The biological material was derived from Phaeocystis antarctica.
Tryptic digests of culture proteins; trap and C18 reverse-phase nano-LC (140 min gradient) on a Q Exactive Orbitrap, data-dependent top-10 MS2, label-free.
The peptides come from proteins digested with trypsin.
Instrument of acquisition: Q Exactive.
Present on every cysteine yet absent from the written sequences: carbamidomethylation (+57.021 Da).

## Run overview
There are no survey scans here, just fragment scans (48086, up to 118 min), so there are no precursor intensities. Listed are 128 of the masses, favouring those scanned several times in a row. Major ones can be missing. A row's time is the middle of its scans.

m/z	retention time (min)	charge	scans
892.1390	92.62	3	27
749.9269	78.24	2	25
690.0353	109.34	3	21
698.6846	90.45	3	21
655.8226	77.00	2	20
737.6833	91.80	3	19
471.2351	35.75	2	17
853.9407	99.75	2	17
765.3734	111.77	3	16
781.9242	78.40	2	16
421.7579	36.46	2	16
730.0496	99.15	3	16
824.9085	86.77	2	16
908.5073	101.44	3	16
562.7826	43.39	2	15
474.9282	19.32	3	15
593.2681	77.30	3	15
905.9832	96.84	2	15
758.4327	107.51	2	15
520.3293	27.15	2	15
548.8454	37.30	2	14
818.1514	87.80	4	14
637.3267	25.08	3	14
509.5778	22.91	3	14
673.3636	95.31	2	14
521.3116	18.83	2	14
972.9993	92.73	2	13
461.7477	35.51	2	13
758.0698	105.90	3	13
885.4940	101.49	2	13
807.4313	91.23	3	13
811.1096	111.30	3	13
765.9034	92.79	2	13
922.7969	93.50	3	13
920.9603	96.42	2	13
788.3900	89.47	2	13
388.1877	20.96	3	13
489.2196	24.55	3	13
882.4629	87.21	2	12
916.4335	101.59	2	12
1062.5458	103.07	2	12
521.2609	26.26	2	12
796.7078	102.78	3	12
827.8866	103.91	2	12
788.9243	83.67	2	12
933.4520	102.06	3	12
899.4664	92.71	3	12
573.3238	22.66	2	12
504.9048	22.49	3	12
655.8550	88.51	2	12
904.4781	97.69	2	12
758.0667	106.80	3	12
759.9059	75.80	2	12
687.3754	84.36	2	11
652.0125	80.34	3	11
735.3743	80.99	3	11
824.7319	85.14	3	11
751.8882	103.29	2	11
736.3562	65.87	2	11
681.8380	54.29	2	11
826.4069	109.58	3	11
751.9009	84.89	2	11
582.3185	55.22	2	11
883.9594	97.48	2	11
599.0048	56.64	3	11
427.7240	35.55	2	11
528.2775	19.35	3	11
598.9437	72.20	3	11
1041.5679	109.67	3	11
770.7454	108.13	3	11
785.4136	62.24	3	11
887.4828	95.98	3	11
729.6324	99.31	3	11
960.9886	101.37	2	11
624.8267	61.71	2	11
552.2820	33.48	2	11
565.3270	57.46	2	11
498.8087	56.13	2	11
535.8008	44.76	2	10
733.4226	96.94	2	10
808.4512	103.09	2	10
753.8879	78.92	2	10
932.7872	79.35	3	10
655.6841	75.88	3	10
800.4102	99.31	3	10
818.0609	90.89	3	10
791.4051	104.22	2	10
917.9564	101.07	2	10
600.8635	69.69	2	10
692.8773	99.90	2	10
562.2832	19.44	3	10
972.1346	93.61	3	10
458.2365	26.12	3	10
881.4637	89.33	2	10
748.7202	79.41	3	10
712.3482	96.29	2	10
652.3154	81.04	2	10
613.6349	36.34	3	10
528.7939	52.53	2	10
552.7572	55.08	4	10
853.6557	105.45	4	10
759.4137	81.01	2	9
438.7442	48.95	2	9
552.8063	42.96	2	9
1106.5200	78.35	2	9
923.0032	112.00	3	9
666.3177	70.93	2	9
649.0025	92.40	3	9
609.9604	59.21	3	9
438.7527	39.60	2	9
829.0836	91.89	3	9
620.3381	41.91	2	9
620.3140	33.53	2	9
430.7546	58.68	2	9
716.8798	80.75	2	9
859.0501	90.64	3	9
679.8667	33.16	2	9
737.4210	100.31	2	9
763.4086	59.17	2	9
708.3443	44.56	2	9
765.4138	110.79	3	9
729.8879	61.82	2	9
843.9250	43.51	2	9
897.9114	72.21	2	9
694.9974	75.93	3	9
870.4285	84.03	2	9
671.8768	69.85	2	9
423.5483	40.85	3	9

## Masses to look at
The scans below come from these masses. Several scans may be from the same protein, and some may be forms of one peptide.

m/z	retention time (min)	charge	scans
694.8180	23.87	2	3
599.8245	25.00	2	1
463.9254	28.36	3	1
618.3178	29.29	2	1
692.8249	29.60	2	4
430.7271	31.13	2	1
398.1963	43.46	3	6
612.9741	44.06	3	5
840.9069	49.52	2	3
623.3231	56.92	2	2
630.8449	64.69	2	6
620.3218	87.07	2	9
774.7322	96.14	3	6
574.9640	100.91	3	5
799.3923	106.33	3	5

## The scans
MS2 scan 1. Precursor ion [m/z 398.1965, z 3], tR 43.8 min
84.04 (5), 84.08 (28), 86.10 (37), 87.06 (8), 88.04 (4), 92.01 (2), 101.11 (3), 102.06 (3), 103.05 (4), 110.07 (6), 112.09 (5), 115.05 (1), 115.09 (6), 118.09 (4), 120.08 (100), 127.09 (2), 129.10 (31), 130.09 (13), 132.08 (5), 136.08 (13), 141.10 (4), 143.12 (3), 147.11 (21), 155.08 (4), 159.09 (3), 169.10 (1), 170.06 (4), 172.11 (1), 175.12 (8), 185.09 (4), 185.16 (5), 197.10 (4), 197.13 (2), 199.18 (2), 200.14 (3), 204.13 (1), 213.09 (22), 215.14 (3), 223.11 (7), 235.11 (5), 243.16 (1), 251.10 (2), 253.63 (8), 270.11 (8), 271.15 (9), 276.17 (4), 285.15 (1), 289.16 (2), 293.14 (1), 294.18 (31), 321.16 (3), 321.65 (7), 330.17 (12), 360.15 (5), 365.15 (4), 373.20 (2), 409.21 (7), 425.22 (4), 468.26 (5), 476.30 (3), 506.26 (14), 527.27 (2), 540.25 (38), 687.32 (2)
Fragment ions:
mz,ion
147.11,y1
294.18,y2
409.21,y3
506.26,y4
253.63,y4^2
115.05,b2
271.15,b3
425.22,b5
540.25,b6
687.32,b7
129.10,y1-H2O
130.09,y1-NH3
276.17,y2-H2O
87.06,a2
243.16,a3
127.09,internal-PG-CO
155.08,internal-PG
185.09,internal-PD-CO
213.09,internal-PD
270.11,internal-PGD
360.15,internal-DFP
84.08,K-NH3 immonium
88.04,D immonium
101.11,K immonium
112.09,R-NH3 immonium
120.08,F immonium
Hits:
* GGRPGDFPDFK	secure, 99%

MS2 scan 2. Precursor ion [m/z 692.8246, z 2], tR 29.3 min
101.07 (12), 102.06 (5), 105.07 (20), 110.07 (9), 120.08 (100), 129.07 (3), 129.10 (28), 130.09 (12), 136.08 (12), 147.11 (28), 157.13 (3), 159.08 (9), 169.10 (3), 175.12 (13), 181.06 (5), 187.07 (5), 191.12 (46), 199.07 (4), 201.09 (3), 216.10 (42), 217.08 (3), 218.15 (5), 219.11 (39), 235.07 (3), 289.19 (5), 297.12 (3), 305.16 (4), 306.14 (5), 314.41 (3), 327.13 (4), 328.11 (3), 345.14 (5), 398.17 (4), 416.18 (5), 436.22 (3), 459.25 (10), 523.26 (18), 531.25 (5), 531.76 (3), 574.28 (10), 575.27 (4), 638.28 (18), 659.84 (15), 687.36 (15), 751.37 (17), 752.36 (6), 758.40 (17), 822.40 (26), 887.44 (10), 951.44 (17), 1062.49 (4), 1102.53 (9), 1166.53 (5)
Fragment ions:
mz,ion
147.11,y1
218.15,y2
289.19,y3
436.22,y4
523.26,y5
638.28,y6
751.37,y7
822.40,y8
951.44,y9
1166.53,y11
219.11,b2
306.14,b3
129.10,y1-H2O
130.09,y1-NH3
459.25,y5-CH4SO
574.28,y6-CH4SO
758.40,y8-CH4SO
887.44,y9-CH4SO
1062.49,y10-NH3
531.25,y10-H2O^2
1102.53,y11-CH4SO
191.12,a2
159.08,internal-AS
201.09,internal-EA
216.10,internal-SQ
235.07,internal-SM(ox)
327.13,internal-SQE-H2O
345.14,internal-SQE
101.07,Q immonium
102.06,E immonium
120.08,F immonium
Hits:
* FASQEALDSM(ox)AAK	secure, 99%

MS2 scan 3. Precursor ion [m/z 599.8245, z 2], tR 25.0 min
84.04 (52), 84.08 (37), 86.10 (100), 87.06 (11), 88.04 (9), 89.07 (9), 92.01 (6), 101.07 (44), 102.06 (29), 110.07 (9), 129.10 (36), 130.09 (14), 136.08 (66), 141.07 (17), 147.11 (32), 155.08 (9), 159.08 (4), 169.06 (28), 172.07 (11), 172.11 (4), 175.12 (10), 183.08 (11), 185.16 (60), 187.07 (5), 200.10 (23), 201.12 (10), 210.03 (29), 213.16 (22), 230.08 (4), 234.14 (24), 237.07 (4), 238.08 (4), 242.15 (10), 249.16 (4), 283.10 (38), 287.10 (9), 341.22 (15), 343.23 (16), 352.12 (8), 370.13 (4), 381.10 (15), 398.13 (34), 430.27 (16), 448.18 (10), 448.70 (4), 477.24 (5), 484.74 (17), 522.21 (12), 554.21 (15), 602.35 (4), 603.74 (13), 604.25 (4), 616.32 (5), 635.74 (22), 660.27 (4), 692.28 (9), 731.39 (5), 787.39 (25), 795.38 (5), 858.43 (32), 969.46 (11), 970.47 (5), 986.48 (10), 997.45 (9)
Fragment ions:
mz,ion
147.11,y1
343.23,y3
430.27,y4
616.32,y6
787.39,y8
858.43,y9
986.48,y10
213.16,b2
341.22,b3
129.10,y1-H2O
130.09,y1-NH3
969.46,y10-NH3
484.74,y10-H2O^2
185.16,a2
84.04,E-H2O immonium
84.08,K-NH3 immonium
86.10,L/I immonium
87.06,N immonium
101.07,Q immonium
102.06,E immonium
Hits:
* VLQAGNGESPVK	secure, 99%

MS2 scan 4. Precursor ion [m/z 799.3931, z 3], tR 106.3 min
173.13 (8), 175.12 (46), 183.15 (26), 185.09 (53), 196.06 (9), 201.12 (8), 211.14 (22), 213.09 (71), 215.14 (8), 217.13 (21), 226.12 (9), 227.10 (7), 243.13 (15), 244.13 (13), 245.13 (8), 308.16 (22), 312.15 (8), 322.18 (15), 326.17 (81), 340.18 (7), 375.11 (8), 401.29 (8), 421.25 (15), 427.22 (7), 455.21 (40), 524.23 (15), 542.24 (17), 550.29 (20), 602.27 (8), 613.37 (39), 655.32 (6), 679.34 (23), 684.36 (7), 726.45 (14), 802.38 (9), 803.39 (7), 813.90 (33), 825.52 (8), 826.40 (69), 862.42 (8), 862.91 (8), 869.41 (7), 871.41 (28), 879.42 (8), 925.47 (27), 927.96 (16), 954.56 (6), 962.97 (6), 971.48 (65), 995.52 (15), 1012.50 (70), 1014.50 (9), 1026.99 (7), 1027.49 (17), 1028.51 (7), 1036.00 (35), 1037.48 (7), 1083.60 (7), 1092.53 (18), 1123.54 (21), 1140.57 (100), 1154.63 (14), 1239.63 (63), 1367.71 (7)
Fragment ions:
mz,ion
175.12,y1
322.18,y2
421.25,y3
550.29,y4
679.34,y5
826.40,y6
925.47,y7
1012.50,y8
1140.57,y9
1239.63,y10
1367.71,y11
684.36,y11^2
813.90,y14^2
871.41,y15^2
927.96,y16^2
971.48,y17^2
1036.00,y18^2
1092.53,y19^2
213.09,b2
326.17,b3
455.21,b4
542.24,b5
655.32,b6
1123.54,y9-NH3
862.42,y15-H2O^2
862.91,y15-NH3^2
962.97,y17-NH3^2
1026.99,y18-H2O^2
1027.49,y18-NH3^2
308.16,b3-H2O
524.23,b5-H2O
185.09,a2
427.22,a4
173.13,internal-SI-CO
183.15,internal-PL-CO
201.12,internal-SI
211.14,internal-PL
215.14,internal-LE-CO
243.13,internal-LE
244.13,internal-DK
340.18,internal-PLE
375.11,internal-DSGD
Hits:
* DPLESIDSGDKVQSVFEEVFR	secure, 99%

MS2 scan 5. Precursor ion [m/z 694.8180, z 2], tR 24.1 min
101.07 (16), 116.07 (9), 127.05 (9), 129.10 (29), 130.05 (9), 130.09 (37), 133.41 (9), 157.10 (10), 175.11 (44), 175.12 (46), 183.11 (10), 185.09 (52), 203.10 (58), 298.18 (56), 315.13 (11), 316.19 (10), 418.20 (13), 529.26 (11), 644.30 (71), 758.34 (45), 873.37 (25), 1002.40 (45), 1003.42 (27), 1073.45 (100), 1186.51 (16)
Fragment ions:
mz,ion
175.12,y1
418.20,y3
644.30,y5
758.34,y6
873.37,y7
1002.40,y8
1073.45,y9
203.10,b2
316.19,b3
185.09,b2-H2O
298.18,b3-H2O
175.11,a2
Hits:
* TTIAEDNPENER	secure, 99%

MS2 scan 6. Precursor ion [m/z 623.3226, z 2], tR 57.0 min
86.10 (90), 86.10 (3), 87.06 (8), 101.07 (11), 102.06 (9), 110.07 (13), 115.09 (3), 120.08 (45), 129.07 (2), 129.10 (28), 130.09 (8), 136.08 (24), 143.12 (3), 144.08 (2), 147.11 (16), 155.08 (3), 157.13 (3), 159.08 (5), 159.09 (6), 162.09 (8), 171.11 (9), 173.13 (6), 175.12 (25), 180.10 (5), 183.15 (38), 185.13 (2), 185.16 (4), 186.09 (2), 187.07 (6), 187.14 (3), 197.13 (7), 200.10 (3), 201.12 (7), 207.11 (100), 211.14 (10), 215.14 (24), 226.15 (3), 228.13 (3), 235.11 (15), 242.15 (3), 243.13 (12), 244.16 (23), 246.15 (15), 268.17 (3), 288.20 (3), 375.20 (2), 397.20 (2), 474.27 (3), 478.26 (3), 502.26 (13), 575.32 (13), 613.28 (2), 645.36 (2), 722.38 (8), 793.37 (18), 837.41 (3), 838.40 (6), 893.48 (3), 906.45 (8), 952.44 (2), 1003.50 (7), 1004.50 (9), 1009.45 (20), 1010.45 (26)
Fragment ions:
mz,ion
147.11,y1
244.16,y2
478.26,y4
793.37,y7
906.45,y8
502.26,y9^2
243.13,b2
129.10,y1-H2O
130.09,y1-NH3
226.15,y2-H2O
215.14,a2
268.17,internal-PLG
397.20,internal-EPLG
613.28,internal-PLGEES
86.10,L/I immonium
102.06,E immonium
120.08,F immonium
Hits:
* LEPLGEESFPK	secure, 99%

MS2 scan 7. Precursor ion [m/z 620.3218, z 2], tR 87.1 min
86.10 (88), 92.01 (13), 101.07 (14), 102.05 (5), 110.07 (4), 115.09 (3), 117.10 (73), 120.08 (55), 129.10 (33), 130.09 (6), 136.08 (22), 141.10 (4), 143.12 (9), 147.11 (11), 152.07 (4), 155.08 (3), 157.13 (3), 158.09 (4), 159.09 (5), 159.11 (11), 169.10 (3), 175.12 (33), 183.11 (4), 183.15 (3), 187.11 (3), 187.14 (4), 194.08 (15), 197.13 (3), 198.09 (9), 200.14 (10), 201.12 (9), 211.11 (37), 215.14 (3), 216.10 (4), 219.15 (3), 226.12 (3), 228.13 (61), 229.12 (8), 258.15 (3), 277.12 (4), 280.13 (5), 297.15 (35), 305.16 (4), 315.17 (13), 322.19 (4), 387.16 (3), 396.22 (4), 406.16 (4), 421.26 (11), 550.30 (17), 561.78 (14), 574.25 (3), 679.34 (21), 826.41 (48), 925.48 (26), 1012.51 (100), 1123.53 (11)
Compared with scan 4, the neutral mass is about 1156.53 Da lighter. Shared peaks include scan 4's y1, y2, y3, y4, y5, y6, y7 and y8.
Fragment ions:
mz,ion
175.12,y1
322.19,y2
421.26,y3
550.30,y4
679.34,y5
826.41,y6
925.48,y7
1012.51,y8
228.13,b2
315.17,b3
158.09,y1-NH3
305.16,y2-NH3
561.78,y9-H2O^2
211.11,b2-NH3
297.15,b3-H2O
396.22,b4-H2O
200.14,a2
159.11,internal-SV-CO
169.10,internal-SV-H2O
187.11,internal-SV
198.09,internal-QS-H2O
201.12,internal-EV-CO
216.10,internal-QS
229.12,internal-EV
277.12,internal-FE
406.16,internal-FEE
101.07,Q immonium
102.05,E immonium
120.08,F immonium
Hits:
* VQSVFEEVFR	secure, 99%

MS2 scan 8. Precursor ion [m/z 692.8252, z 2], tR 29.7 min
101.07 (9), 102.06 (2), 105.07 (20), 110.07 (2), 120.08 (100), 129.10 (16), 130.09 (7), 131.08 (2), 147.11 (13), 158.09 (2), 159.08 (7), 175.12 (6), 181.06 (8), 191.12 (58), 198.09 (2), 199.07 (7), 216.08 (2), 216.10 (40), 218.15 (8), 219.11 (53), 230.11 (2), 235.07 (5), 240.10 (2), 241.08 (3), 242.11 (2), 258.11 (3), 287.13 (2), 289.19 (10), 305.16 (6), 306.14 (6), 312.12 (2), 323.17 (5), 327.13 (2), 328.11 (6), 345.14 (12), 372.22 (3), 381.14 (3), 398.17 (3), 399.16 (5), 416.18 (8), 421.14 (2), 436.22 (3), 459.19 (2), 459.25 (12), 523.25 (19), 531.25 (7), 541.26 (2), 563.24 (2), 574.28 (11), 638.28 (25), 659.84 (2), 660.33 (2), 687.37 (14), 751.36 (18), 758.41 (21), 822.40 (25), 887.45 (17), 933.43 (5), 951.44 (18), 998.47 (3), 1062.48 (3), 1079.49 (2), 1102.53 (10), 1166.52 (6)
The same precursor as scan 2 and at about the same time. Recurring here: scan 2's y2, y3, y4, y5, y6, y7, y8 and y9.
Fragment ions:
mz,ion
147.11,y1
218.15,y2
289.19,y3
436.22,y4
523.25,y5
638.28,y6
751.36,y7
822.40,y8
951.44,y9
219.11,b2
306.14,b3
563.24,b5
129.10,y1-H2O
130.09,y1-NH3
372.22,y4-CH4SO
459.25,y5-CH4SO
574.28,y6-CH4SO
687.37,y7-CH4SO
758.41,y8-CH4SO
887.45,y9-CH4SO
933.43,y9-H2O
1062.48,y10-NH3
531.25,y10-H2O^2
191.12,a2
131.08,internal-AS-CO
159.08,internal-AS
198.09,internal-SQ-H2O
216.10,internal-SQ
230.11,internal-QE-CO
235.07,internal-SM(ox)
240.10,internal-QE-H2O
258.11,internal-QE
287.13,internal-ASQ
327.13,internal-SQE-H2O
345.14,internal-SQE
421.14,internal-DSM(ox)A
101.07,Q immonium
102.06,E immonium
120.08,F immonium
Hits:
* FASQEALDSM(ox)AAK	secure, 99%

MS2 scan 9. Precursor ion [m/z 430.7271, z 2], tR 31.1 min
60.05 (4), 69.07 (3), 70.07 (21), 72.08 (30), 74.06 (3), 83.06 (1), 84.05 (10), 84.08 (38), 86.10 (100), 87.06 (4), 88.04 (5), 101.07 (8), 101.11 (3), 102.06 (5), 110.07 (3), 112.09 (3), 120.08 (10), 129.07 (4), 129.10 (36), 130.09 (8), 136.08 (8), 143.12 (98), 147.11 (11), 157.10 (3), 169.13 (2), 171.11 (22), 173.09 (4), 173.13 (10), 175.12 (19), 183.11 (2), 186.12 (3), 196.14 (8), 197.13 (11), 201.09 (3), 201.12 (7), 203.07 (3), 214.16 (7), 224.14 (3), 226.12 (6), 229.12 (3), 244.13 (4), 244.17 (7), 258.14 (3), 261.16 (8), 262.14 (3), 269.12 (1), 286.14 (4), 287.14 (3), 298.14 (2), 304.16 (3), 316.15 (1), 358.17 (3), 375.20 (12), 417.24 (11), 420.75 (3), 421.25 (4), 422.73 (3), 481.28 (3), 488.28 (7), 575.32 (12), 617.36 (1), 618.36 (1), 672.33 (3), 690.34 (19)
Fragment ions:
mz,ion
175.12,y1
304.16,y2
375.20,y3
488.28,y4
575.32,y5
690.34,y6
171.11,b2
286.14,b3
287.14,y2-NH3
358.17,y3-NH3
672.33,y6-H2O
143.12,a2
258.14,a3
173.09,internal-AE-CO
173.13,internal-SL-CO
183.11,internal-SL-H2O
201.09,internal-AE
201.12,internal-SL
203.07,internal-DS
229.12,internal-LD
298.14,internal-LDS-H2O
316.15,internal-LDS
60.05,S immonium
84.05,E-H2O immonium
86.10,L/I immonium
88.04,D immonium
102.06,E immonium
112.09,R-NH3 immonium
Hits:
* GLDSLAER	secure, 99%

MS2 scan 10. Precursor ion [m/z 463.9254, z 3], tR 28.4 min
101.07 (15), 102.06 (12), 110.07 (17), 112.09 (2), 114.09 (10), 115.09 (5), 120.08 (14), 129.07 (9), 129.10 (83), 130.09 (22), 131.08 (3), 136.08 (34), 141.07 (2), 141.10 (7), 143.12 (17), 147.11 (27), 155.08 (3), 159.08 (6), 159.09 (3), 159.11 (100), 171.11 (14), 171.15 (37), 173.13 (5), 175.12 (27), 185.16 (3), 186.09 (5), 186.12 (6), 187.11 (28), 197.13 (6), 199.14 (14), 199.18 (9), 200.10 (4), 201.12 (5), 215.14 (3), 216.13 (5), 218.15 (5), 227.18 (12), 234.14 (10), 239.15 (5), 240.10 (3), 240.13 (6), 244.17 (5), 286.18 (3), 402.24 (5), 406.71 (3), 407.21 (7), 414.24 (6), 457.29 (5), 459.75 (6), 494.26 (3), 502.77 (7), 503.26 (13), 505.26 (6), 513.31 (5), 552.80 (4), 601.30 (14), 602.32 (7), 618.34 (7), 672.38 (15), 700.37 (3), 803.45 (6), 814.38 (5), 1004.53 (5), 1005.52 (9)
Fragment ions:
mz,ion
147.11,y1
234.14,y2
505.26,y5
618.34,y6
402.24,y8^2
459.75,y9^2
1005.52,y10
503.26,y10^2
552.80,y11^2
187.11,b2
286.18,b3
129.10,y1-H2O
130.09,y1-NH3
216.13,y2-H2O
494.26,y10-H2O^2
159.11,a2
102.06,E immonium
Hits:
* SVVVSN(deam)GKLEAASK	secure, 99%

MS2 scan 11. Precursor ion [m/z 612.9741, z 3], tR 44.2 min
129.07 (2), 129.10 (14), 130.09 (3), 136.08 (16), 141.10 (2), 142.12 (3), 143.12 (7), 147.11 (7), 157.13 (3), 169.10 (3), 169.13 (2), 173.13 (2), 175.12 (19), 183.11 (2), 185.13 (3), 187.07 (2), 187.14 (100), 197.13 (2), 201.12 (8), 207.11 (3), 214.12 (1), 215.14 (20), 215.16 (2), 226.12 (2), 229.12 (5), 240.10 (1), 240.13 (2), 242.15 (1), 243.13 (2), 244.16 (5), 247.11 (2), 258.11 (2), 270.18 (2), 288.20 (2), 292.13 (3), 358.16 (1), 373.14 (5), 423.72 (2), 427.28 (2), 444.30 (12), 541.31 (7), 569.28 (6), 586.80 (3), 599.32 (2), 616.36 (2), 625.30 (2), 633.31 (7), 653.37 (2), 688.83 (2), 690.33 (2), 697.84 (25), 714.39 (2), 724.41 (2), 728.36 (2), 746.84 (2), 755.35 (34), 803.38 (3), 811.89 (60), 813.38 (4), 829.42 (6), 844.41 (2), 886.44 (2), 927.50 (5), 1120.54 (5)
Fragment ions:
mz,ion
175.12,y1
444.30,y3
616.36,y5
423.72,y7^2
569.28,y9^2
633.31,y10^2
697.84,y11^2
755.35,y12^2
811.89,y13^2
215.14,b2
427.28,y3-NH3
599.32,y5-NH3
728.36,y6-NH3
829.42,y7-NH3
1120.54,y9-NH3
688.83,y11-H2O^2
746.84,y12-NH3^2
803.38,y13-NH3^2
197.13,b2-H2O
187.14,a2
187.07,internal-EG
201.12,internal-ID-CO
229.12,internal-ID
240.10,internal-EQ-H2O
258.11,internal-EQ
292.13,internal-QY
358.16,internal-IDE
373.14,internal-DEQ
136.08,Y immonium
Hits:
* TIIDEQYQTEGDLRR	secure, 99%

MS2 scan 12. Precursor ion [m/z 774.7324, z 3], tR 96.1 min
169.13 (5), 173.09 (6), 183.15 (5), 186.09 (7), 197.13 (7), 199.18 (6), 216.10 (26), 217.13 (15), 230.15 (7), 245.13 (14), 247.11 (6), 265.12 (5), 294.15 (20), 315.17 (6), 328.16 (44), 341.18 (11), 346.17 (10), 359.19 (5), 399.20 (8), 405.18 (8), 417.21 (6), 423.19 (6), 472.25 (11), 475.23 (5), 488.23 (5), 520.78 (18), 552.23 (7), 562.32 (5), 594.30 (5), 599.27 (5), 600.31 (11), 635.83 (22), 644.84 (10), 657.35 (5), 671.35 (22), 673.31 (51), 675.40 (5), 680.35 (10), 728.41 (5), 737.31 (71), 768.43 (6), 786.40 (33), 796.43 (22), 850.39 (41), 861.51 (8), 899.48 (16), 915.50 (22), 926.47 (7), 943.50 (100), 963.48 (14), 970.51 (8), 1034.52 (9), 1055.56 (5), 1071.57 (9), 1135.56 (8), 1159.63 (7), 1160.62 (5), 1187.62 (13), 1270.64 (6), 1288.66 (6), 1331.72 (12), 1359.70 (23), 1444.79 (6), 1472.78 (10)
Fragment ions:
mz,ion
294.15,y2
423.19,y3
552.23,y4
737.31,y6
850.39,y7
963.48,y8
1034.52,y9
1135.56,y10
216.10,b2
315.17,b3
600.31,b5
796.43,b7
943.50,b8
472.25,b8^2
520.78,b9^2
1187.62,b10
1288.66,b11
644.84,b11^2
1359.70,b12
680.35,b12^2
1472.78,b13
230.15,y2-CH4SO
359.19,y3-CH4SO
405.18,y3-H2O
488.23,y4-CH4SO
673.31,y6-CH4SO
786.40,y7-CH4SO
899.48,y8-CH4SO
970.51,y9-CH4SO
926.47,b8-NH3
1270.64,b11-H2O
635.83,b11-H2O^2
671.35,b12-H2O^2
915.50,a8
1444.79,a13
169.13,internal-PV-CO
173.09,internal-TA
186.09,internal-GQ
197.13,internal-PV
217.13,internal-FP-CO
245.13,internal-FP
328.16,internal-PFT-H2O
346.17,internal-PFT
417.21,internal-PFTA
Hits:
* TNVERPVFPFTAIIGQEEM(ox)K	secure, 99%

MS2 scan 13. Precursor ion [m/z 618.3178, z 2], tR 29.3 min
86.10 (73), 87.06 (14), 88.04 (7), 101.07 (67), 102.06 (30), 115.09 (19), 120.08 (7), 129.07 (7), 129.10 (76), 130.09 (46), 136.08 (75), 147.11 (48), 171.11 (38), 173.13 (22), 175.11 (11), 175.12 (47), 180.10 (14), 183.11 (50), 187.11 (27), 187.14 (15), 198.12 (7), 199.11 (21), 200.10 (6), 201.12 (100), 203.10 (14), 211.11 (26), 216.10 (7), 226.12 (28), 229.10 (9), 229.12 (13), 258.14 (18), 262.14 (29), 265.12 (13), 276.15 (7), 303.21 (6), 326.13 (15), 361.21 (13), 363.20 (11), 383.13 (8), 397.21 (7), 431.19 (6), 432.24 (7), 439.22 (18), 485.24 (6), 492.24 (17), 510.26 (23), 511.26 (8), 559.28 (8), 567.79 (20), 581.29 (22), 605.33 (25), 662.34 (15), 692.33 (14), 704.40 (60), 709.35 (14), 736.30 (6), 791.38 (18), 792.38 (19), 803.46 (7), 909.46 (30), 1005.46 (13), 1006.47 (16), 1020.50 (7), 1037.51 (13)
Fragment ions:
mz,ion
147.11,y1
276.15,y2
439.22,y3
510.26,y4
581.29,y5
709.35,y6
909.46,y8
1037.51,y9
567.79,y10^2
199.11,b2
129.10,y1-H2O
130.09,y1-NH3
258.14,y2-H2O
492.24,y4-H2O
692.33,y6-NH3
1020.50,y9-NH3
559.28,y10-NH3^2
171.11,a2
86.10,L/I immonium
101.07,Q immonium
102.06,E immonium
136.08,Y immonium
Hits:
* TPQSIQAAYEK	secure, 99%

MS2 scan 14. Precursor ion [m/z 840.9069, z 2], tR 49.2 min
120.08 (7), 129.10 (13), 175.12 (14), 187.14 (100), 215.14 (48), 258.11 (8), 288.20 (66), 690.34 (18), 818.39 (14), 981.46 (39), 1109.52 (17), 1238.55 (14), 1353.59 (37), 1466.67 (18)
Against scan 11, the neutral mass is about 156.10 Da lighter. The peaks in common include that scan's b2 and y1. Moved by the same mass: scan 11's y3 to 288.20 (y2 here).
Fragment ions:
mz,ion
175.12,y1
288.20,y2
690.34,y6
818.39,y7
981.46,y8
1109.52,y9
1238.55,y10
1353.59,y11
1466.67,y12
215.14,b2
187.14,a2
258.11,internal-EQ
Hits:
* TIIDEQYQTEGDLR	secure, 99%

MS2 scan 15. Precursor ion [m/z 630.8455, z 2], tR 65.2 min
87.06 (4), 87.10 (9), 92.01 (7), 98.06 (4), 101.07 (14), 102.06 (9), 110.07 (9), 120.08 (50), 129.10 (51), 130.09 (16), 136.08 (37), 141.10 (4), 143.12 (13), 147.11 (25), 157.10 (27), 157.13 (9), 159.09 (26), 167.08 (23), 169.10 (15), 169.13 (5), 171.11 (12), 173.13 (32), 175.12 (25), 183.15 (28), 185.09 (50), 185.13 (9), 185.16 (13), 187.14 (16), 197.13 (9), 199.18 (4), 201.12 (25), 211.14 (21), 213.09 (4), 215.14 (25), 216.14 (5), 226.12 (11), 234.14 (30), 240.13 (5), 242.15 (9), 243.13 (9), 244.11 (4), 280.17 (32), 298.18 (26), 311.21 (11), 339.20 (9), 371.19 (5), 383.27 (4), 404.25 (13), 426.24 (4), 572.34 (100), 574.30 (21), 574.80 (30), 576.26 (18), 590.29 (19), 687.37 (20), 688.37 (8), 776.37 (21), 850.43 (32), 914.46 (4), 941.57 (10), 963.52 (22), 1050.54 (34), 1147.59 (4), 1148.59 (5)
Fragment ions:
mz,ion
147.11,y1
234.14,y2
404.25,y4
572.34,y6
687.37,y7
850.43,y8
963.52,y9
1050.54,y10
1147.59,y11
574.30,y11^2
211.14,b2
298.18,b3
914.46,b9
129.10,y1-H2O
130.09,y1-NH3
216.14,y2-H2O
280.17,b3-H2O
183.15,a2
141.10,internal-PA-CO
143.12,internal-GL-CO
157.10,internal-PS-CO
167.08,internal-PS-H2O
169.10,internal-PA
171.11,internal-GL
173.13,internal-SL-CO
185.09,internal-PS
201.12,internal-SL
213.09,internal-DP
226.12,internal-PAG
242.15,internal-AGL
339.20,internal-PAGL
426.24,internal-PAGLS
576.26,internal-PSLYD
136.08,Y immonium
574.80,y11^2+i
1148.59,y11+i
Hits:
* IPSLYDPAGLSK	secure, 99%

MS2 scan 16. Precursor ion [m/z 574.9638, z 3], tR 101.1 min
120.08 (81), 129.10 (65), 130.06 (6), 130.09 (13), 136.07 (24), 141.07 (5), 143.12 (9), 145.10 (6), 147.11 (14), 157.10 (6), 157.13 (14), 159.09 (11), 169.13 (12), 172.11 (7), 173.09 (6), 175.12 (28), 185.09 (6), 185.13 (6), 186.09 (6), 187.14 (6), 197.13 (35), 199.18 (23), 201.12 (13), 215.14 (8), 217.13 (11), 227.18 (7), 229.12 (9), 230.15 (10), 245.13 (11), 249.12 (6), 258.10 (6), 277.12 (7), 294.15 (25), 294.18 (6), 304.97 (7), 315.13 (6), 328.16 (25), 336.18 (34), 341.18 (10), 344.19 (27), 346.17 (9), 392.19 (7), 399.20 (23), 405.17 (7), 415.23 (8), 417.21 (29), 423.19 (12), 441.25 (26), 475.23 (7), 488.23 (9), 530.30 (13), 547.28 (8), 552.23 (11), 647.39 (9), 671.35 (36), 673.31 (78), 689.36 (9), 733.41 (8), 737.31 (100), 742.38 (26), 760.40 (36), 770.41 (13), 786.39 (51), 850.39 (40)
Compared with scan 12, this peptide measures about 599.31 Da lighter. Shared peaks include scan 12's y2, y3, y4, y6 and y7. Shifted by that mass: that scan's b7 to 197.13 (b2 here), b8 to 344.19 (b3 here), b11 to 689.36 (b6 here), b12 to 760.40 (b7 here).
Fragment ions:
mz,ion
147.11,y1
294.15,y2
423.19,y3
552.23,y4
737.31,y6
850.39,y7
197.13,b2
344.19,b3
441.25,b4
689.36,b6
760.40,b7
129.10,y1-H2O
130.09,y1-NH3
230.15,y2-CH4SO
277.12,y2-NH3
405.17,y3-H2O
488.23,y4-CH4SO
673.31,y6-CH4SO
786.39,y7-CH4SO
671.35,b6-H2O
742.38,b7-H2O
169.13,a2
145.10,internal-TA-CO
157.13,internal-AI-CO
173.09,internal-TA
185.13,internal-AI
186.09,internal-GQ
199.18,internal-II-CO
217.13,internal-FP-CO
227.18,internal-II
245.13,internal-FP
249.12,internal-FT
258.10,internal-QE
315.13,internal-GQE
328.16,internal-PFT-H2O
346.17,internal-PFT
417.21,internal-PFTA
120.08,F immonium
Hits:
* PVFPFTAIIGQEEM(ox)K	secure, 99%

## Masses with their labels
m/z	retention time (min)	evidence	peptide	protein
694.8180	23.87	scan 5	TTIAEDNPENER	peptidylprolyl isomerase (A0A7S0EVA3)
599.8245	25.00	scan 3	VLQAGNGESPVK	peptidylprolyl isomerase (A0A7S0EVA3)
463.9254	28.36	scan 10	SVVVSN(deam)GKLEAASK	chlI
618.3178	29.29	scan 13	TPQSIQAAYEK	peptidylprolyl isomerase (A0A7S0EVA3)
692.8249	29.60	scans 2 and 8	FASQEALDSM(ox)AAK	Uncharacterized protein (A0A7S0I2T7)
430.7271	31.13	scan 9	GLDSLAER	Fructose-bisphosphate aldolase (A0A7S0EZV7)
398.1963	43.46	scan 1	GGRPGDFPDFK	Uncharacterized protein (A0A7S0I1K4)
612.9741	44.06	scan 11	TIIDEQYQTEGDLRR	rps13
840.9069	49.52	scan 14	TIIDEQYQTEGDLR	rps13
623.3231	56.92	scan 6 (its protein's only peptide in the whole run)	LEPLGEESFPK	Uncharacterized protein (A0A7S0EPU3) (rests on one peptide)
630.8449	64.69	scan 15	IPSLYDPAGLSK	Uncharacterized protein (A0A7S0I1K4)
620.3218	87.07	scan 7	VQSVFEEVFR	chlI
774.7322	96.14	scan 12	TNVERPVFPFTAIIGQEEM(ox)K	chlI
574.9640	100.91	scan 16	PVFPFTAIIGQEEM(ox)K	chlI
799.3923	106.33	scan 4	DPLESIDSGDKVQSVFEEVFR	chlI

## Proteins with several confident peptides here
- Scans 1 and 15: 2 peptides of Uncharacterized protein (PANT1444_LOCUS19382, A0A7S0I1K4). These scans cover residues 145-155 and 162-173 of its 229 residues.
- Scans 3, 5 and 13: 3 peptides of peptidylprolyl isomerase (PANT1444_LOCUS13238, A0A7S0EVA3). These scans cover residues 52-63 and 160-182 of its 354 residues.
- Scans 4, 7, 10, 12 and 16: 5 peptides of Mg-protoporphyrin IX chelatase (chlI, G9FIB3). These scans cover residues 10-29, 92-105 and 333-353 of its 353 residues.
- Scans 11 and 14: 2 peptides of Ribosomal protein S13 (rps13, G9FI79). These scans cover residues 58-72 of its 124 residues.